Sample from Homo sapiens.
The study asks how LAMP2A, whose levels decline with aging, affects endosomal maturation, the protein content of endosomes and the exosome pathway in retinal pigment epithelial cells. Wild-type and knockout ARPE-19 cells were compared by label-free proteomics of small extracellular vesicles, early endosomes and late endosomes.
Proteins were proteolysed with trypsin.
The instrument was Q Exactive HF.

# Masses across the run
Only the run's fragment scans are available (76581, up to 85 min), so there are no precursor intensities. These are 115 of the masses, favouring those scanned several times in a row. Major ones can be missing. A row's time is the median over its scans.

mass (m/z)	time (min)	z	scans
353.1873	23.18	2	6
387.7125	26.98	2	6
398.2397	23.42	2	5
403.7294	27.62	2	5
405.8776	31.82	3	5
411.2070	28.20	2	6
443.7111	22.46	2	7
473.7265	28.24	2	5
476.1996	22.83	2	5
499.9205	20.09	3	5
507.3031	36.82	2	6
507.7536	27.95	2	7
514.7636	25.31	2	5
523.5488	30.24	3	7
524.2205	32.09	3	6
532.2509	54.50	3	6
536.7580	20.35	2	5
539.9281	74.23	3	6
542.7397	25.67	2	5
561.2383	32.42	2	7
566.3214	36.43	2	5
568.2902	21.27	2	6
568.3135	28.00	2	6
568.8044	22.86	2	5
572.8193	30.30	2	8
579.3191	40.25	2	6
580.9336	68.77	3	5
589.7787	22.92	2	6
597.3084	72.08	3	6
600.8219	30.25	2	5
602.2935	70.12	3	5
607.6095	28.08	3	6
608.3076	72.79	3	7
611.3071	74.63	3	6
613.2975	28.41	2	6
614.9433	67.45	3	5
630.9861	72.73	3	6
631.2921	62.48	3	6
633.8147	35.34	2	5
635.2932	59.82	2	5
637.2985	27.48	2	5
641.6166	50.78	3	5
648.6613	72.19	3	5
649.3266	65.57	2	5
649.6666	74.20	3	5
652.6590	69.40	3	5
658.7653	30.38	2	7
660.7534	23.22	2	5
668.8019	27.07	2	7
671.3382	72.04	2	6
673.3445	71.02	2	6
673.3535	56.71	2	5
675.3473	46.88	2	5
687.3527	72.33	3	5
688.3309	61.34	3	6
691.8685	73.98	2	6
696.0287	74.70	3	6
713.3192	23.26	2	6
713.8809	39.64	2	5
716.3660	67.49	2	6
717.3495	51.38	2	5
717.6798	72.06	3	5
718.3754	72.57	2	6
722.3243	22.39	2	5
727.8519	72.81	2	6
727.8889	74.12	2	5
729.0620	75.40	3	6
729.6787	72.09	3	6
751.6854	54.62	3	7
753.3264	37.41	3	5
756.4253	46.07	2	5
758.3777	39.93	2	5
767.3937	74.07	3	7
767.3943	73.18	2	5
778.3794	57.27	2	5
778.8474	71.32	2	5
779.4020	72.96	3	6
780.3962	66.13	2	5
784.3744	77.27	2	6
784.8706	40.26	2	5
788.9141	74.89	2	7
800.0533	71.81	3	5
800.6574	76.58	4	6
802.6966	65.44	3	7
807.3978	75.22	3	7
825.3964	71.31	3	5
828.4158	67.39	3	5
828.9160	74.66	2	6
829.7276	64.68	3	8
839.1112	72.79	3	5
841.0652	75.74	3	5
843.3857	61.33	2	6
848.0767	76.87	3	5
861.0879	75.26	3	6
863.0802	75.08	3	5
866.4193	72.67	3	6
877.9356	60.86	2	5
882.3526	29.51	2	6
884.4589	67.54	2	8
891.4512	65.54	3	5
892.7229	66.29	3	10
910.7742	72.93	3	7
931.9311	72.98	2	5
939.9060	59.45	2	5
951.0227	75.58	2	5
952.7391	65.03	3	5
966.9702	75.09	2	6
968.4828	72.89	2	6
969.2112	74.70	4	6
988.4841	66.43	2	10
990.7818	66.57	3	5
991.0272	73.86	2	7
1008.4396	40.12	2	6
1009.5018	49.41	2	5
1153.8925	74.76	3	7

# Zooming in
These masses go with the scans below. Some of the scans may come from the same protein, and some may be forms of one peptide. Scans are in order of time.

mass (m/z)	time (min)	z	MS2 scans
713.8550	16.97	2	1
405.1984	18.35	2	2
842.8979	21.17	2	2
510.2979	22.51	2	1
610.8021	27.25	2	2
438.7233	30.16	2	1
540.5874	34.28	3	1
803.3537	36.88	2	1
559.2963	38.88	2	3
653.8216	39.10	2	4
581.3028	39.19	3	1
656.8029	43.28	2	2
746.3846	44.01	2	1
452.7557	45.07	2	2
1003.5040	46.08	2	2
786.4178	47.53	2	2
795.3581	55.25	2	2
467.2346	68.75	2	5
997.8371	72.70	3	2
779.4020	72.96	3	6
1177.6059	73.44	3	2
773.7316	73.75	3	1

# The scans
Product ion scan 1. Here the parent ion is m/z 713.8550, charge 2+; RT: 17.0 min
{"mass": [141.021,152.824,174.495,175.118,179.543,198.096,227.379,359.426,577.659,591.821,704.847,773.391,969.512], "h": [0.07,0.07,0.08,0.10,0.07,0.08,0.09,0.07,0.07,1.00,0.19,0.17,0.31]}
Call: EDGRPVPSGTQQR [0.90]
From: Basement membrane-specific heparan sulfate proteoglycan core protein (HSPG2, P98160)
Fragment assignments: 175.118 y1+, 591.821 y11++, 704.847 p-H2O++, 773.391 y7+, 969.512 y9+

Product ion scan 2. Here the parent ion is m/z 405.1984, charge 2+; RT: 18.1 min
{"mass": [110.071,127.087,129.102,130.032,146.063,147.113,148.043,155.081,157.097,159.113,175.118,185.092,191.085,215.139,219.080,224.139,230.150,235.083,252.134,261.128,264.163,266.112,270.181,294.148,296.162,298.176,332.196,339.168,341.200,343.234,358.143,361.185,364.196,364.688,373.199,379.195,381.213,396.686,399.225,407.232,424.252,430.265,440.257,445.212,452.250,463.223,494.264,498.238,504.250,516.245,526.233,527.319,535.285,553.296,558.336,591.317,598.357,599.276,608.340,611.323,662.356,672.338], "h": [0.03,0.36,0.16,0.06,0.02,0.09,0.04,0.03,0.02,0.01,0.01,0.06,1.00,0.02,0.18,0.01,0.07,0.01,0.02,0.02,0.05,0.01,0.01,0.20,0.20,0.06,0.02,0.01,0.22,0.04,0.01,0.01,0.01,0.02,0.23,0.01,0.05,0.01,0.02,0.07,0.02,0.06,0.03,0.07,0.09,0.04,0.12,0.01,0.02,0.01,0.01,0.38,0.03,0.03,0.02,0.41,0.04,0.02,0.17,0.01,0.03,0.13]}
Call: M(+15.99)APSIM(+15.99)K [0.99]
From: Syntenin-1 (SDCBP, O00560)
Fragment assignments: 129.102 y1-H2O+, 147.113 y1+, 155.081 b2-CH4SO+, 157.097 internal PS-CO, 185.092 internal PS, 191.085 a2+, 219.080 b2+, 230.150 y2-CH4SO+, 252.134 b3-CH4SO+, 261.128 internal IM(+15.99), 264.163 y5-CH4SO++, 294.148 y2+, 296.162 y5++, 298.176 internal PSI, 339.168 b4-CH4SO+, 343.234 y3-CH4SO+, 373.199 p-CH4SO++, 396.686 p-NH3++, 407.232 y3+, 430.265 y4-CH4SO+, 445.212 internal PSIM(+15.99), 452.250 b5-CH4SO+, 494.264 y4+, 498.238 b5-H2O+, 516.245 b5+, 527.319 y5-CH4SO+, 591.317 y5+, 598.357 y6-CH4SO+, 662.356 y6+

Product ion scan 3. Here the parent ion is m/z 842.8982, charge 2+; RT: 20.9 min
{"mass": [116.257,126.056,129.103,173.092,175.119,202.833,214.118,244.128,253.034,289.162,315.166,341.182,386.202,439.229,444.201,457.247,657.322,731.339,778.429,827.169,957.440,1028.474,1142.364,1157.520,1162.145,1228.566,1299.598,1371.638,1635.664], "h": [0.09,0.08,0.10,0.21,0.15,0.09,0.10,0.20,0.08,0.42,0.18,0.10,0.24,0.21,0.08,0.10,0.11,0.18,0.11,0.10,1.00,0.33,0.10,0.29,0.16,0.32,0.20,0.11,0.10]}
Call: TAAAAAAEAPEGAAAGDGGR [0.99]
From: Oxytocin receptor (OXTR, P30559)
Fragment assignments: 173.092 b2+, 175.119 y1+, 214.118 internal AAA, 244.128 b3+, 289.162 y3+, 315.166 b4+, 386.202 b5+, 439.229 b6-H2O+, 457.247 b6+, 657.322 b8+, 731.339 y9+, 957.440 y11+, 1028.474 y12+, 1157.520 y13+, 1228.566 y14+, 1299.598 y15+

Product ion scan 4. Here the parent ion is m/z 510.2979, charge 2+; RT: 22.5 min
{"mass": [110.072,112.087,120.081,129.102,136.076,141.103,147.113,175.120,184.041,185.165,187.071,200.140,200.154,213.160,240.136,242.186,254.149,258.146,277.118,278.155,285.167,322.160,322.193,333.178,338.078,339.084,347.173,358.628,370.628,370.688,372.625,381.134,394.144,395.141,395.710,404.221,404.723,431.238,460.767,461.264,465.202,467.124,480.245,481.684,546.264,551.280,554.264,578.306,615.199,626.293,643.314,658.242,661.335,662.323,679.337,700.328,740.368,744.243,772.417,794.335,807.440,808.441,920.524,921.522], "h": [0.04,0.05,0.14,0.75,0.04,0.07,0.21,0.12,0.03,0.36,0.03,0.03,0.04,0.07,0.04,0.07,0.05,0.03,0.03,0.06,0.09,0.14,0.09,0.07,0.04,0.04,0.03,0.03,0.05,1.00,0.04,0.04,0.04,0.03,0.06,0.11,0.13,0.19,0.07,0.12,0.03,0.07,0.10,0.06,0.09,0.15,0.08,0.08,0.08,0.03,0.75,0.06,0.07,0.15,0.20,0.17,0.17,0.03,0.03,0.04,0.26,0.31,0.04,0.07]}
Call: VLKQAFGEK [0.99]
From: Syntenin-1 (SDCBP, O00560)
Fragment assignments: 120.081 immonium F, 129.102 y1-H2O+, 147.113 y1+, 185.165 a2+, 213.160 b2+, 258.146 y2-H2O+, 333.178 y3+, 347.173 internal QAF, 395.710 y7-NH3++, 404.221 y7++, 460.767 y8++, 480.245 y4+, 551.280 y5+, 661.335 y6-H2O+, 662.323 y6-NH3+, 679.337 y6+, 807.440 y7+, 920.524 y8+

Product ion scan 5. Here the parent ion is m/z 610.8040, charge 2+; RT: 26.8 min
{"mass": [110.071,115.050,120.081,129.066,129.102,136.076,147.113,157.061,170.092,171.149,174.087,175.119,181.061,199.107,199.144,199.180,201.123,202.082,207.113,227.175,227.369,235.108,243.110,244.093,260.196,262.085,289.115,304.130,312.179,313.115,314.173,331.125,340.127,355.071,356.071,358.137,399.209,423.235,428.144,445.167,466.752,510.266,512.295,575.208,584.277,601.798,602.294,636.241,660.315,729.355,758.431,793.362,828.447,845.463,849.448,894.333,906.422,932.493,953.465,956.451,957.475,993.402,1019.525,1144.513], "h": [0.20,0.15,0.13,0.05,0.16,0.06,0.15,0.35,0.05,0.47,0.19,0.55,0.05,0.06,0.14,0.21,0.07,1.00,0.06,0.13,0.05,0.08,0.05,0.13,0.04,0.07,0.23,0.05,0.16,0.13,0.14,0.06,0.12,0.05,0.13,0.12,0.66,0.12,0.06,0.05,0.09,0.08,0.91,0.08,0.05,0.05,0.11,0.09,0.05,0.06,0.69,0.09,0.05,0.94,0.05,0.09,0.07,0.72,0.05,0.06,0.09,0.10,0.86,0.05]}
Call: SNSSSFVLSHR [0.99]
From: Oxytocin receptor (OXTR, P30559)
Fragment assignments: 110.071 immonium H, 120.081 immonium F, 174.087 a2+, 175.119 y1+, 201.123 internal LS, 202.082 b2+, 207.113 internal SF-CO, 235.108 internal SF, 289.115 b3+, 312.179 y2+, 358.137 b4-H2O+, 399.209 y3+, 423.235 y7++, 445.167 b5-H2O+, 466.752 y8++, 510.266 y9++, 512.295 y4+, 601.798 p-H2O++, 602.294 p-NH3++, 758.431 y6+, 845.463 y7+, 932.493 y8+, 1019.525 y9+

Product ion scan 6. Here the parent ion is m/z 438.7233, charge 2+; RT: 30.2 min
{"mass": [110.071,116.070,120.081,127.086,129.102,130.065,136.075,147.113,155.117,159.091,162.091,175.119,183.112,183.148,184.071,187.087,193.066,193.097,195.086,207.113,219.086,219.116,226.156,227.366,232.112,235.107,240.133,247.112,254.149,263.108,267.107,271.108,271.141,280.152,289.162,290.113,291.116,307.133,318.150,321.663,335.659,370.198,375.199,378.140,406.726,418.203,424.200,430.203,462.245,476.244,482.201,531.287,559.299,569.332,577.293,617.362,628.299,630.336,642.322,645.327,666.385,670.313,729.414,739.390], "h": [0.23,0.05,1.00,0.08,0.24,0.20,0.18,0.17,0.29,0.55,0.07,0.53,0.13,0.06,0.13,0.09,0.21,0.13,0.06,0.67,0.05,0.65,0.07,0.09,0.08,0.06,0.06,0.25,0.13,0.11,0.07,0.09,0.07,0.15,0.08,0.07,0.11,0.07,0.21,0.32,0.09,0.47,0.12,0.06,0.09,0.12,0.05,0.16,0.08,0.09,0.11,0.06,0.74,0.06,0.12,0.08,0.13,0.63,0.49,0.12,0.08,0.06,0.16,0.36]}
Call: M(+15.99)VAPWTR [0.99]
From: Lysosomal-associated transmembrane protein 4B (LAPTM4B, Q86VI4)
Fragment assignments: 159.091 immonium W, 175.119 y1+, 183.112 b2-CH4SO+, 219.116 a2+, 247.112 b2+, 254.149 b3-CH4SO+, 280.152 y4++, 318.150 b3+, 406.726 p-CH4SO++, 430.203 p-NH3++, 462.245 y3+, 559.299 y4+, 630.336 y5+, 729.414 y6+

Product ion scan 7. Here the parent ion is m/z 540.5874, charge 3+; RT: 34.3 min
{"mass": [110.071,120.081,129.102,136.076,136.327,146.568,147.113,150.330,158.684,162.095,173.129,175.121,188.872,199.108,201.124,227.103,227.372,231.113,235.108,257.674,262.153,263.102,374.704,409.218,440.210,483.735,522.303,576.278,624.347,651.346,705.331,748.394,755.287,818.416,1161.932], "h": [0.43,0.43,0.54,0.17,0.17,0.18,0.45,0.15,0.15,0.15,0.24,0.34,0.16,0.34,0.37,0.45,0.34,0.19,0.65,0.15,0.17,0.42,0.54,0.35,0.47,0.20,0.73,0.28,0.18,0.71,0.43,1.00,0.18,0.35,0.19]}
Call: VTC(+57.02)HDTSAPELFSR [0.99]
From: P2Y purinoceptor 2 (P2RY2, P41231)
Fragment assignments: 110.071 immonium H, 120.081 immonium F, 173.129 a2+, 175.121 y1+, 199.108 internal PE-CO, 201.124 b2+, 227.103 internal PE, 235.108 internal FS, 262.153 y2+, 374.704 y6++, 409.218 y3+, 522.303 y4+, 651.346 y5+, 748.394 y6+

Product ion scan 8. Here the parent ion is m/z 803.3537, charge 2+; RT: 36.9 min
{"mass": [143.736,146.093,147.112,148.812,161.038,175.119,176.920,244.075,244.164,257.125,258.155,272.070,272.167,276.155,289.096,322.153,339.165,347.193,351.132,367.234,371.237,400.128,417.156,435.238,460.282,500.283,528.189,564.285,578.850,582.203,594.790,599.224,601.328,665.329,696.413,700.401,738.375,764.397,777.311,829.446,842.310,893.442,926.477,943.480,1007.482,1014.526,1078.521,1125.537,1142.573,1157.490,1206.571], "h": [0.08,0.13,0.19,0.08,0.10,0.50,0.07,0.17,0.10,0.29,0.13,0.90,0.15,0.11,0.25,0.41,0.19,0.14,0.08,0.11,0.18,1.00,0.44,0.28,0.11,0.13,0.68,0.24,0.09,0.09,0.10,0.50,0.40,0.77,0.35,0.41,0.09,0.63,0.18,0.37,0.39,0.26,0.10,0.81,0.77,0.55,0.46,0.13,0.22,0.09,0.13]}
Call: C(+57.02)QQ(-17.03)QANEVTEIM(+15.99)R [0.45]; alternatively C(+57.02)QQQ(-17.03)ANEVTEIM(+15.99)R [0.20]; alternatively C(+57.02)Q(-17.03)QQANEVTEIM(+15.99)R [0.05]
From: Vesicle-associated membrane protein 5 (VAMP5, O95183), if the peptide is right
Fragment assignments for the first candidate: 175.119 y1+, 258.155 y2-CH4SO+, 272.070 b2-NH3+, 289.096 b2+, 322.153 y2+, 371.237 y3-CH4SO+, 400.128 b3+, 435.238 y3+, 500.283 y4-CH4SO+, 528.189 b4+, 564.285 y4+, 582.203 b5-NH3+, 594.790 y10-H2O++, 599.224 b5+, 601.328 y5-CH4SO+, 665.329 y5+, 700.401 y6-CH4SO+, 764.397 y6+, 829.446 y7-CH4SO+, 842.310 b7+, 893.442 y7+, 943.480 y8-CH4SO+, 1007.482 y8+, 1014.526 y9-CH4SO+, 1078.521 y9+, 1142.573 y10-CH4SO+, 1206.571 y10+

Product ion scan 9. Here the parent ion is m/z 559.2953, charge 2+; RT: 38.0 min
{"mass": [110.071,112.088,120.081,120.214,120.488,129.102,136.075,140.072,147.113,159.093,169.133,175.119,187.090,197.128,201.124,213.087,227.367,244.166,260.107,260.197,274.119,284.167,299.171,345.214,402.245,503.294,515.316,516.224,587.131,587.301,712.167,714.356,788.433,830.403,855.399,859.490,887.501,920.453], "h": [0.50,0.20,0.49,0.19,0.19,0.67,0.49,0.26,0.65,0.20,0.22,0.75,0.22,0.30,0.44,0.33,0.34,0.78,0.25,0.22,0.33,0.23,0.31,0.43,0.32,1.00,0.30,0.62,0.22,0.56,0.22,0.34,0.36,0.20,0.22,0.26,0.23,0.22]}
Call: no peptide assigned

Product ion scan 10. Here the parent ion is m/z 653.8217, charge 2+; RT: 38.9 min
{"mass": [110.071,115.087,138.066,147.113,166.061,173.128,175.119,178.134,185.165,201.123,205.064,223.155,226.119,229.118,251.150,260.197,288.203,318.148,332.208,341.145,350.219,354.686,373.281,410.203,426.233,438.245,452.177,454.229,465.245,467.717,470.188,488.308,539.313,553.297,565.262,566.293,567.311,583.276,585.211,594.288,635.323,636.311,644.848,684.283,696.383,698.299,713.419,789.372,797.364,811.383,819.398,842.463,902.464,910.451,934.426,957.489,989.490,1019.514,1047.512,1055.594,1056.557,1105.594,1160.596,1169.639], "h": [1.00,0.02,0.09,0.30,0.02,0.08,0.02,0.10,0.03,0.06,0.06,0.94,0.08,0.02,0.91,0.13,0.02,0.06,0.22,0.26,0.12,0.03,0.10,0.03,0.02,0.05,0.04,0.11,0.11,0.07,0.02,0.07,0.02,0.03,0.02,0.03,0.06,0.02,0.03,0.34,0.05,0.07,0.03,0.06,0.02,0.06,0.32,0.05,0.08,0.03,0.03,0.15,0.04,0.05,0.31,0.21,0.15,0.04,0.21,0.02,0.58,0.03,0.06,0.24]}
Call: M(+15.99)GLSLNEEEIR [0.60]
From: Syntenin-1 (SDCBP, O00560), if the peptide is right
Fragment assignments: 175.119 y1+, 205.064 b2+, 288.203 y2+, 318.148 b3+, 789.372 y6+, 902.464 y7+, 989.490 y8+

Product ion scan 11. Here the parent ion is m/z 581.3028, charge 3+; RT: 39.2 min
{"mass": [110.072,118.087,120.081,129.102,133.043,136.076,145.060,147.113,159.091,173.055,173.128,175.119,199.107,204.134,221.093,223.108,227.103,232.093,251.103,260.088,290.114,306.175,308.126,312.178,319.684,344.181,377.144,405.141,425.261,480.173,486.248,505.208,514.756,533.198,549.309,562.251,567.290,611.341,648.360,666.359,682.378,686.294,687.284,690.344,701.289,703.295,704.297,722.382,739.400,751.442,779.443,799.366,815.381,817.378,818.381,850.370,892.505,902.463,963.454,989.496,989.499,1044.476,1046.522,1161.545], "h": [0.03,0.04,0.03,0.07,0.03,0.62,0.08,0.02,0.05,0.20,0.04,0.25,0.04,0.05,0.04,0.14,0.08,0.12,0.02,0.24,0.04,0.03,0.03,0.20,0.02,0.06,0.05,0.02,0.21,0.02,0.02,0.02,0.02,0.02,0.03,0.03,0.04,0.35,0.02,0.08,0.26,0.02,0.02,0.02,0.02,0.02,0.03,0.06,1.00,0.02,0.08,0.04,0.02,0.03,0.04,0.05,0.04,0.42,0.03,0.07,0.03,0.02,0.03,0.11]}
Call: (-17.03)-QGIREVILC(+57.02)KDQDGK [0.90]
From: Syntenin-1 (SDCBP, O00560)
Fragment assignments: 129.102 y1-H2O+, 133.043 immonium C(cam), 147.113 y1+, 204.134 y2+, 562.251 y5+, 567.290 b5+, 666.359 b6+, 690.344 y6+, 779.443 b7+, 850.370 y7+, 963.454 y8+

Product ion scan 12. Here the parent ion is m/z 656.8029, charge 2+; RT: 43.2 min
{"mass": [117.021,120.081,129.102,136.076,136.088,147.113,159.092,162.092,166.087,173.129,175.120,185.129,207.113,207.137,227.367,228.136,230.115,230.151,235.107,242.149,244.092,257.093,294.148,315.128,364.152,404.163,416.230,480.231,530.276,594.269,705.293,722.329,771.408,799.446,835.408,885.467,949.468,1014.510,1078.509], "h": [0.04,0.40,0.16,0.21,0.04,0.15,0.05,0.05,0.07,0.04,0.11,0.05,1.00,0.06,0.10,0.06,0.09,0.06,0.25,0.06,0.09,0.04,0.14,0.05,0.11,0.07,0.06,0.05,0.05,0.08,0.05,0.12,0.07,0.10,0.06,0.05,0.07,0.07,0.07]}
Call: SFENIQNWM(+15.99)K [0.99]
From: Ras-related protein Rab-13 (RAB13, P51153)
Fragment assignments: 120.081 immonium F, 129.102 y1-H2O+, 147.113 y1+, 159.092 immonium W, 207.113 a2+, 228.136 internal NI, 230.151 y2-CH4SO+, 235.107 b2+, 242.149 internal IQ, 244.092 internal EN, 294.148 y2+, 364.152 b3+, 416.230 y3-CH4SO+, 480.231 y3+, 530.276 y4-CH4SO+, 594.269 y4+, 705.293 y5-NH3+, 722.329 y5+, 835.408 y6+, 949.468 y7+, 1078.509 y8+

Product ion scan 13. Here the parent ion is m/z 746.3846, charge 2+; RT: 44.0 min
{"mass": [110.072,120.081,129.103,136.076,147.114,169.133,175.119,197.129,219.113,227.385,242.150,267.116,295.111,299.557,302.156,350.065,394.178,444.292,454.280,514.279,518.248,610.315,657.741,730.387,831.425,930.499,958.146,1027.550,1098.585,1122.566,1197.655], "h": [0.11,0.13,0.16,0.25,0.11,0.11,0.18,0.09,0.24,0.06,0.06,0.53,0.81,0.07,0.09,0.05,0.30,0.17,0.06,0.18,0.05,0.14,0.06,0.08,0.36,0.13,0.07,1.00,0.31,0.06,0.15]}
Call: YMVAPVTGNDVGIR [0.99]
From: Syntenin-1 (SDCBP, O00560)
Fragment assignments: 136.076 immonium Y, 169.133 internal PV-CO, 175.119 y1+, 197.129 internal PV, 267.116 a2+, 295.111 b2+, 394.178 b3+, 444.292 y4+, 514.279 y10++, 730.387 y7+, 831.425 y8+, 930.499 y9+, 1027.550 y10+, 1098.585 y11+, 1197.655 y12+

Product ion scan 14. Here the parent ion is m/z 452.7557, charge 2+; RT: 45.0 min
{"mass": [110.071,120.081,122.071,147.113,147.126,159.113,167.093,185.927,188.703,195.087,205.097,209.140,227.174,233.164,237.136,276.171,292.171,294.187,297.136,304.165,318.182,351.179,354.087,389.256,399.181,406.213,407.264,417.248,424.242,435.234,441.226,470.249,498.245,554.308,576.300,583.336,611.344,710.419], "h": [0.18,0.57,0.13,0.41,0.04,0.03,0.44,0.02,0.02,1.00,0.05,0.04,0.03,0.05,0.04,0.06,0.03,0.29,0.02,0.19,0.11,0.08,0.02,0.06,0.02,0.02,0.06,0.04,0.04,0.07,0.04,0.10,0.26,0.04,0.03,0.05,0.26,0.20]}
Call: GHVGFIFK [0.99]
From: Syntenin-1 (SDCBP, O00560)
Fragment assignments: 110.071 immonium H, 120.081 immonium F, 147.113 y1+, 167.093 a2+, 195.087 b2+, 205.097 internal GF, 209.140 internal HV-CO, 237.136 internal HV, 276.171 y2-H2O+, 294.187 y2+, 304.165 internal VGF, 318.182 internal GFI, 351.179 b4+, 389.256 y3-H2O+, 407.264 y3+, 417.248 internal VGFI, 424.242 y7++, 441.226 internal HVGF, 470.249 a5+, 498.245 b5+, 611.344 y5+, 710.419 y6+

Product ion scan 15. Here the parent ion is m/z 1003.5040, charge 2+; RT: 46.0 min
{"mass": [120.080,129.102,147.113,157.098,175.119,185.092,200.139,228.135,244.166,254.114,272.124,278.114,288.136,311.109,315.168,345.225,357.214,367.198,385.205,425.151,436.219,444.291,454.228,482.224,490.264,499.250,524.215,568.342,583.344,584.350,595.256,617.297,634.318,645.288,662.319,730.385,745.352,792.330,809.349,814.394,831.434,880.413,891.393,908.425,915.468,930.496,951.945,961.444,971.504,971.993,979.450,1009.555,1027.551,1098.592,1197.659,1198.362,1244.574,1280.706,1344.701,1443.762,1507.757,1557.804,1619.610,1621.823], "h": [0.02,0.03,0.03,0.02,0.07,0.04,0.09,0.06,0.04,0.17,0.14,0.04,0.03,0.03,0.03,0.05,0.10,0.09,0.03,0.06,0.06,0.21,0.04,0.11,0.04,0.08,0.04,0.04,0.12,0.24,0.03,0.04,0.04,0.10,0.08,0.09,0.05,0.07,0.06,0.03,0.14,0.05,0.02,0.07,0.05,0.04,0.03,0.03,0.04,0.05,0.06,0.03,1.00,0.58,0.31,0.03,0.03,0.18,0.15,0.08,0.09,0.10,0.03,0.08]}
Relative to scan 13, the neutral mass is about 514.24 Da heavier. Shared peaks include that scan's y1+, y4+, y7+, y8+, y9+, y10+, y11+ and y12+. Shifted by that mass: that scan's b2+ to 809.349 (b7+ here), b3+ to 908.425 (b8+ here).
Call: PSSINYM(+15.99)VAPVTGNDVGIR [0.99]
From: Syntenin-1 (SDCBP, O00560)
Fragment assignments: 157.098 a2+, 175.119 y1+, 185.092 b2+, 200.139 internal IN-CO, 228.135 internal IN, 254.114 b3-H2O+, 272.124 b3+, 278.114 internal NY, 315.168 internal SIN, 345.225 y3+, 357.214 a4+, 367.198 b4-H2O+, 385.205 b4+, 425.151 internal NYM(+15.99), 444.291 y4+, 482.224 b5-NH3+, 499.250 b5+, 524.215 internal NYM(+15.99)V, 634.318 a6+, 645.288 b6-NH3+, 662.319 b6+, 730.385 y7+, 745.352 b7-CH4SO+, 792.330 b7-NH3+, 809.349 b7+, 814.394 y8-NH3+, 831.434 y8+, 891.393 b8-NH3+, 908.425 b8+, 930.496 y9+, 961.444 b9-H2O+, 971.504 p-CH4SO++, 979.450 b9+, 1009.555 y10-H2O+, 1027.551 y10+, 1098.592 y11+, 1197.659 y12+, 1344.701 y13+, 1443.762 y14-CH4SO+, 1507.757 y14+, 1557.804 y15-CH4SO+, 1621.823 y15+

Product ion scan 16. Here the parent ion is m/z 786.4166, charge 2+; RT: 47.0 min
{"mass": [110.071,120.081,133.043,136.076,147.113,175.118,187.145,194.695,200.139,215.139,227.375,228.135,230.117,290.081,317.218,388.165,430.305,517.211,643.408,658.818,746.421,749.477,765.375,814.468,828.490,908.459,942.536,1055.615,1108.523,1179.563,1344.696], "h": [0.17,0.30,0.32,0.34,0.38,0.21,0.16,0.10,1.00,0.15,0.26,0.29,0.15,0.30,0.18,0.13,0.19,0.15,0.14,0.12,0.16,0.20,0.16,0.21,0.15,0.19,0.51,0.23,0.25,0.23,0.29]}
Call: NIC(+57.02)EINGQNVIGLK [0.99]
From: Syntenin-1 (SDCBP, O00560)
Fragment assignments: 133.043 immonium C(cam), 147.113 y1+, 200.139 a2+, 228.135 b2+, 290.081 internal C(+57.02)E, 317.218 y3+, 388.165 b3+, 430.305 y4+, 517.211 b4+, 643.408 y6+, 828.490 y8+, 942.536 y9+, 1055.615 y10+, 1344.696 y12+

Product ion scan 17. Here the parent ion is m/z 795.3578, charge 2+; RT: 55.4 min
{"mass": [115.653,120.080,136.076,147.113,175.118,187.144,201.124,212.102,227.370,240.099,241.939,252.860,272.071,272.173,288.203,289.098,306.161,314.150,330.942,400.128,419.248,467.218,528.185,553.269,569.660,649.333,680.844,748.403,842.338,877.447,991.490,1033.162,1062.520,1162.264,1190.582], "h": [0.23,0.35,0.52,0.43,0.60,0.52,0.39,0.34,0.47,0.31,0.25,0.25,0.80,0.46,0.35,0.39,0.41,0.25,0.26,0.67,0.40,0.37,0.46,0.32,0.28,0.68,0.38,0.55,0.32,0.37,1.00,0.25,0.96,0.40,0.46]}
Call: C(+57.02)QQ(-17.03)QANEVTEIMR [0.65]; alternatively C(+57.02)Q(-17.03)QQANEVTEIMR [0.05]
From: Vesicle-associated membrane protein 5 (VAMP5, O95183), if the peptide is right
Fragment assignments for the first candidate: 175.118 y1+, 201.124 internal VT, 212.102 internal QQ(-17.03)-CO, 240.099 internal QQ(-17.03), 272.071 b2-NH3+, 289.098 b2+, 306.161 y2+, 400.128 b3+, 419.248 y3+, 528.185 b4+, 649.333 y5+, 748.403 y6+, 877.447 y7+, 991.490 y8+, 1062.520 y9+, 1190.582 y10+

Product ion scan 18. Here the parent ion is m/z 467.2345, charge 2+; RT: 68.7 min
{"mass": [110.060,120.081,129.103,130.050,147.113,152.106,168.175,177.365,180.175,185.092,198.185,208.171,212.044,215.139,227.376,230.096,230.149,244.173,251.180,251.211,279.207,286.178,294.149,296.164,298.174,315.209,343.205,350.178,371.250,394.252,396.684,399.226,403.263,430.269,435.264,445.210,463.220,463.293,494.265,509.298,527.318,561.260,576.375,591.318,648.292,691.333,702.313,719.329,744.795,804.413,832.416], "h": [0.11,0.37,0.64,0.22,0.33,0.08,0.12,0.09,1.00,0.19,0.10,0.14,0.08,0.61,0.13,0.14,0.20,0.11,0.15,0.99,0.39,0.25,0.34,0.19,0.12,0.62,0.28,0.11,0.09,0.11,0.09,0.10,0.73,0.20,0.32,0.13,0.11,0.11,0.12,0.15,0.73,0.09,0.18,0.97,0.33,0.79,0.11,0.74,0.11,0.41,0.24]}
Call: TIQQDSNK [0.95]
From: Disks large-associated protein 5 (DLGAP5, Q15398)
Fragment assignments: 129.103 y1-H2O+, 147.113 y1+, 215.139 b2+, 463.220 y4+, 719.329 y6+, 832.416 y7+

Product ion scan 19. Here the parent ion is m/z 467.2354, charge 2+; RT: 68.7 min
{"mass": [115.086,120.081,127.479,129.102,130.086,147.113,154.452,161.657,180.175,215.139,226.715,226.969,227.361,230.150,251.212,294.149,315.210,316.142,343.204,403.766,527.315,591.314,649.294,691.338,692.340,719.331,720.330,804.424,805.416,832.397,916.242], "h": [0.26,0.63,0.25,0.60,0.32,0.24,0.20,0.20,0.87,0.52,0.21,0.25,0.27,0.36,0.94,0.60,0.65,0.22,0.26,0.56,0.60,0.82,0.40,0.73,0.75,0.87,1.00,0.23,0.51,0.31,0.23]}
Same precursor as scan 18 and at about the same time. Shared peaks include scan 18's b2+, y1+ and y6+.
Call: TIQQDSNK [0.80]
From: Disks large-associated protein 5 (DLGAP5, Q15398), if the peptide is right
Fragment assignments: 129.102 y1-H2O+, 130.086 y1-NH3+, 147.113 y1+, 215.139 b2+, 343.204 b3+, 719.331 y6+

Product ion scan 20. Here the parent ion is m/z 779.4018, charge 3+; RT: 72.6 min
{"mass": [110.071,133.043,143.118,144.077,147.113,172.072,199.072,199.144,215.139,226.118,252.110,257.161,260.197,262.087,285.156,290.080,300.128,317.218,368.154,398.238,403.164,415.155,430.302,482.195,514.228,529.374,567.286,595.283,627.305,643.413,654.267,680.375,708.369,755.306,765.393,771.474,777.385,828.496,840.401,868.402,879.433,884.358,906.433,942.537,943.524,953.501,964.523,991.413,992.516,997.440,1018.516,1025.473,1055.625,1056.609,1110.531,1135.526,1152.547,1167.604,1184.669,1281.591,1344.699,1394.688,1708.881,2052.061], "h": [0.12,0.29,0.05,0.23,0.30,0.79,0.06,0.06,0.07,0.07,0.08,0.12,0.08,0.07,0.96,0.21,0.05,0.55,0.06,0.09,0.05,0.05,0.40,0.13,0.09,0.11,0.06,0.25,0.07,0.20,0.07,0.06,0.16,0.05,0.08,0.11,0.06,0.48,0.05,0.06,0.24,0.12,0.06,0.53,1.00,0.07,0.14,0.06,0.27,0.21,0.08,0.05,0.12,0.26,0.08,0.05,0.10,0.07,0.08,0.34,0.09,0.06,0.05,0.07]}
Relative to scan 16, this peptide measures about 764.36 Da heavier. Shared peaks include scan 16's y1+, y3+, y4+, y6+, y8+, y9+, y10+ and y12+. Shifted by that mass: that scan's b2+ to 992.516 (b9+ here), b3+ to 1152.547 (b10+ here), b4+ to 1281.591 (b11+ here).
Call: NGLLTEHNIC(+57.02)EINGQNVIGLK [0.99]
From: Syntenin-1 (SDCBP, O00560)
Fragment assignments: 110.071 immonium H, 133.043 immonium C(cam), 144.077 a2+, 147.113 y1+, 172.072 b2+, 215.139 internal LT, 252.110 internal HN, 257.161 a3+, 260.197 y2+, 262.087 internal C(+57.02)E-CO, 285.156 b3+, 290.080 internal C(+57.02)E, 300.128 internal NGQ, 317.218 y3+, 368.154 internal TEH, 398.238 b4+, 403.164 internal IC(+57.02)E, 430.302 y4+, 529.374 y5+, 643.413 y6+, 765.393 b7+, 771.474 y7+, 828.496 y8+, 879.433 b8+, 942.537 y9+, 964.523 a9+, 992.516 b9+, 1055.625 y10+, 1135.526 b10-NH3+, 1152.547 b10+, 1184.669 y11+, 1281.591 b11+, 1344.699 y12+, 1394.688 b12+, 1708.881 y15+, 2052.061 y18+

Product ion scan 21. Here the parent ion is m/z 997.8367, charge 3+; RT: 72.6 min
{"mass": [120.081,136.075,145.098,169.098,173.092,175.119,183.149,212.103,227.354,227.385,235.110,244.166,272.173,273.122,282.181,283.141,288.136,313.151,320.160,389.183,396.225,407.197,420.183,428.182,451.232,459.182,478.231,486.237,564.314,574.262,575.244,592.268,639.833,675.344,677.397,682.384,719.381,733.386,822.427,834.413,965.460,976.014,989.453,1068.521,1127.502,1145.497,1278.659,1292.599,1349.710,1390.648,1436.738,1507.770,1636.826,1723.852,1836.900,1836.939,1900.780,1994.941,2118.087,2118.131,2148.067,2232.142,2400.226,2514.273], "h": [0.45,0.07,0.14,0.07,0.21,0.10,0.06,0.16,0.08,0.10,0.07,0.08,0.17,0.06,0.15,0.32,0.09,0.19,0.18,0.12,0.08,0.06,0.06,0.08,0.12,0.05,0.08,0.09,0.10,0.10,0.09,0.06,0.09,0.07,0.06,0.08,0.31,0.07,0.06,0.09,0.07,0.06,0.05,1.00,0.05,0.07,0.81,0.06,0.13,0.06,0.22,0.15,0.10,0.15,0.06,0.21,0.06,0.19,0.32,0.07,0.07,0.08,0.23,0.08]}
Call: TAFSANPANPAILSEASAPIPHDGNLYPR [0.99]
From: Syntenin-1 (SDCBP, O00560)
Fragment assignments: 120.081 immonium F, 136.075 immonium Y, 145.098 a2+, 169.098 internal PA, 173.092 b2+, 175.119 y1+, 212.103 internal NP, 235.110 internal FS, 272.173 y2+, 282.181 internal PAI, 283.141 internal ANP, 320.160 b3+, 389.183 b4-H2O+, 396.225 internal NPAI, 407.197 b4+, 451.232 internal PANPA, 478.231 b5+, 486.237 y8++, 564.314 internal PANPAI, 574.262 b6-H2O+, 575.244 b6-NH3+, 592.268 b6+, 639.833 y11++, 675.344 y12++, 719.381 y6+, 834.413 y7+, 1068.521 y9+, 1278.659 y11+, 1349.710 y12+, 1436.738 y13+, 1507.770 y14+, 1636.826 y15+, 1723.852 y16+, 1836.939 y17+, 2118.087 y20+, 2232.142 y21+, 2400.226 y23+, 2514.273 y24+

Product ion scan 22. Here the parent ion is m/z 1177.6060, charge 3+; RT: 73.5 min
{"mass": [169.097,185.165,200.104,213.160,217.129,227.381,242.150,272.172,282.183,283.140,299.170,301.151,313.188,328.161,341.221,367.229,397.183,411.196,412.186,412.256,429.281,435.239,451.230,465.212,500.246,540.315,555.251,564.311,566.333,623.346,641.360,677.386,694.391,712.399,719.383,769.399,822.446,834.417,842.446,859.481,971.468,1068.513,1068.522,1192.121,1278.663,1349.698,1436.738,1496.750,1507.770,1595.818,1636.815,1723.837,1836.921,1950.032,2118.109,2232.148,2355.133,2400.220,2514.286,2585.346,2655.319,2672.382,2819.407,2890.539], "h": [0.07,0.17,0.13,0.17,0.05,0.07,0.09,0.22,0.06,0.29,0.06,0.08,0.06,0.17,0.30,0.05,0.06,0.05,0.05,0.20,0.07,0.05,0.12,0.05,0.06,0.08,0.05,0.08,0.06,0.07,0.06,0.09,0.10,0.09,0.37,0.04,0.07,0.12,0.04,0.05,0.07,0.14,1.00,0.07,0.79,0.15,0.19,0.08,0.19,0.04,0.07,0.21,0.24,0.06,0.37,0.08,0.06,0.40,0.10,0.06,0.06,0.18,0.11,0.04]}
Against scan 21, this peptide measures about 539.31 Da heavier. Recurring here: that scan's y14+, y15+, y16+, y17+, y20+, y21+, y23+ and y24+. Moved by the same mass: scan 21's b2+ to 712.399 (b7+ here), b3+ to 859.481 (b8+ here).
Call: VIQAQTAFSANPANPAILSEASAPIPHDGNLYPR [0.99]
From: Syntenin-1 (SDCBP, O00560)
Fragment assignments: 169.097 internal PA, 185.165 a2+, 200.104 internal QA, 213.160 b2+, 242.150 internal IQ, 272.172 y2+, 282.183 internal PAI, 283.140 internal ANP, 301.151 internal AQT, 313.188 internal IQA, 328.161 internal QAQ, 341.221 b3+, 397.183 internal NPAN, 412.256 b4+, 435.239 y3+, 451.230 internal PANPA, 540.315 b5+, 623.346 b6-H2O+, 641.360 b6+, 694.391 b7-H2O+, 712.399 b7+, 719.383 y6+, 834.417 y7+, 842.446 b8-NH3+, 859.481 b8+, 971.468 y8+, 1068.522 y9+, 1192.121 y23-NH3++, 1278.663 y11+, 1349.698 y12+, 1436.738 y13+, 1507.770 y14+, 1595.818 y31++, 1636.815 y15+, 1723.837 y16+, 1836.921 y17+, 1950.032 y18+, 2118.109 y20+, 2232.148 y21+, 2400.220 y23+, 2514.286 y24+, 2585.346 y25+, 2655.319 y26-NH3+, 2672.382 y26+, 2819.407 y27+

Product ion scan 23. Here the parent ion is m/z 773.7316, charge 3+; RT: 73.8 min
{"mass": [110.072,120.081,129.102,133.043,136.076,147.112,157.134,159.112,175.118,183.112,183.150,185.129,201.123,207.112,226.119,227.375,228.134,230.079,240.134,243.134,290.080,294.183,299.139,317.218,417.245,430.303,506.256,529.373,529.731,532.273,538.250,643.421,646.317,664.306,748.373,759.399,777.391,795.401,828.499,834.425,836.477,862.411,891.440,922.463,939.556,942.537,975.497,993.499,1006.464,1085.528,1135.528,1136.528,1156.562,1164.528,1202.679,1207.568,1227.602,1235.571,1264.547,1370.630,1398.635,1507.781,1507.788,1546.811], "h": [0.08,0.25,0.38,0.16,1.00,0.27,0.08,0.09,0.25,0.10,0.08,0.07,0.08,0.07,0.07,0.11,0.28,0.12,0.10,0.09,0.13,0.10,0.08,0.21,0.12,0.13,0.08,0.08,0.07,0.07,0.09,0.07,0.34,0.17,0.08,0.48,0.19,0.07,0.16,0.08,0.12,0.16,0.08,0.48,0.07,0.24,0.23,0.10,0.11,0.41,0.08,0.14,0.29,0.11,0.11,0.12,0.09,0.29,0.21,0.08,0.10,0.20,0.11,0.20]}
Call: N(-17.03)GLLTEHNIC(+57.02)EINGQNVIGLK [0.50]; alternatively NGLLTEHN(-17.03)IC(+57.02)EINGQNVIGLK [0.20]
From: Syntenin-1 (SDCBP, O00560), if the peptide is right
Fragment assignments for the first candidate: 110.072 immonium H, 129.102 y1-H2O+, 133.043 immonium C(cam), 147.112 y1+, 159.112 y3++, 240.134 a3+, 317.218 y3+, 430.303 y4+, 529.373 y5+, 643.421 y6+, 748.373 b7+, 828.499 y8+, 862.411 b8+, 942.537 y9+, 975.497 b9+, 1135.528 b10+, 1264.547 b11+

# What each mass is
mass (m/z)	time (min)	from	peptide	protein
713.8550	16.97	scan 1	EDGRPVPSGTQQR	HSPG2
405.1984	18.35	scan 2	M(+15.99)APSIM(+15.99)K	SDCBP
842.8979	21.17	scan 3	TAAAAAAEAPEGAAAGDGGR	OXTR
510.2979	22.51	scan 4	VLKQAFGEK	SDCBP
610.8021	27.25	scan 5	SNSSSFVLSHR	OXTR
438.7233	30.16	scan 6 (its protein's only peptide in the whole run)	M(+15.99)VAPWTR	LAPTM4B (rests on one peptide)
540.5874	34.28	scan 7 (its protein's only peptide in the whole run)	VTC(+57.02)HDTSAPELFSR	P2RY2 (rests on one peptide)
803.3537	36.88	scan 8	C(+57.02)QQ(-17.03)QANEVTEIM(+15.99)R (only a guess)	VAMP5, if the peptide is right
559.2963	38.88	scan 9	not assigned	-
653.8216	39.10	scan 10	M(+15.99)GLSLNEEEIR (uncertain)	SDCBP, if the peptide is right
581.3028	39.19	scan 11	(-17.03)-QGIREVILC(+57.02)KDQDGK	SDCBP
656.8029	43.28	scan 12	SFENIQNWM(+15.99)K	RAB13
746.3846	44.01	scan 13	YMVAPVTGNDVGIR	SDCBP
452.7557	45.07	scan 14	GHVGFIFK	SDCBP
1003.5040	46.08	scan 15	PSSINYM(+15.99)VAPVTGNDVGIR	SDCBP
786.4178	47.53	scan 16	NIC(+57.02)EINGQNVIGLK	SDCBP
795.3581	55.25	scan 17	C(+57.02)QQ(-17.03)QANEVTEIMR (uncertain)	VAMP5, if the peptide is right
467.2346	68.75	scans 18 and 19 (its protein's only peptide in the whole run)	TIQQDSNK	DLGAP5 (rests on one peptide)
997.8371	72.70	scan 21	TAFSANPANPAILSEASAPIPHDGNLYPR	SDCBP
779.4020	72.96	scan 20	NGLLTEHNIC(+57.02)EINGQNVIGLK	SDCBP
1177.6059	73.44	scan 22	VIQAQTAFSANPANPAILSEASAPIPHDGNLYPR	SDCBP
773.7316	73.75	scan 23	N(-17.03)GLLTEHNIC(+57.02)EINGQNVIGLK (only a guess)	SDCBP, if the peptide is right

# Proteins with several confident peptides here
- Scans 2, 4, 11, 13, 14, 15, 16, 20, 21 and 22: 10 peptides of Syntenin-1 (SDCBP, O00560). These scans cover residues 15-48, 86-104, 110-124, 177-185, 207-214, 230-250 and 282-288 of its 298 residues. Scans 10 and 23 may belong here too.
- Scans 3 and 5: 2 peptides of Oxytocin receptor (OXTR, P30559). These scans cover residues 235-254 and 366-376 of its 389 residues.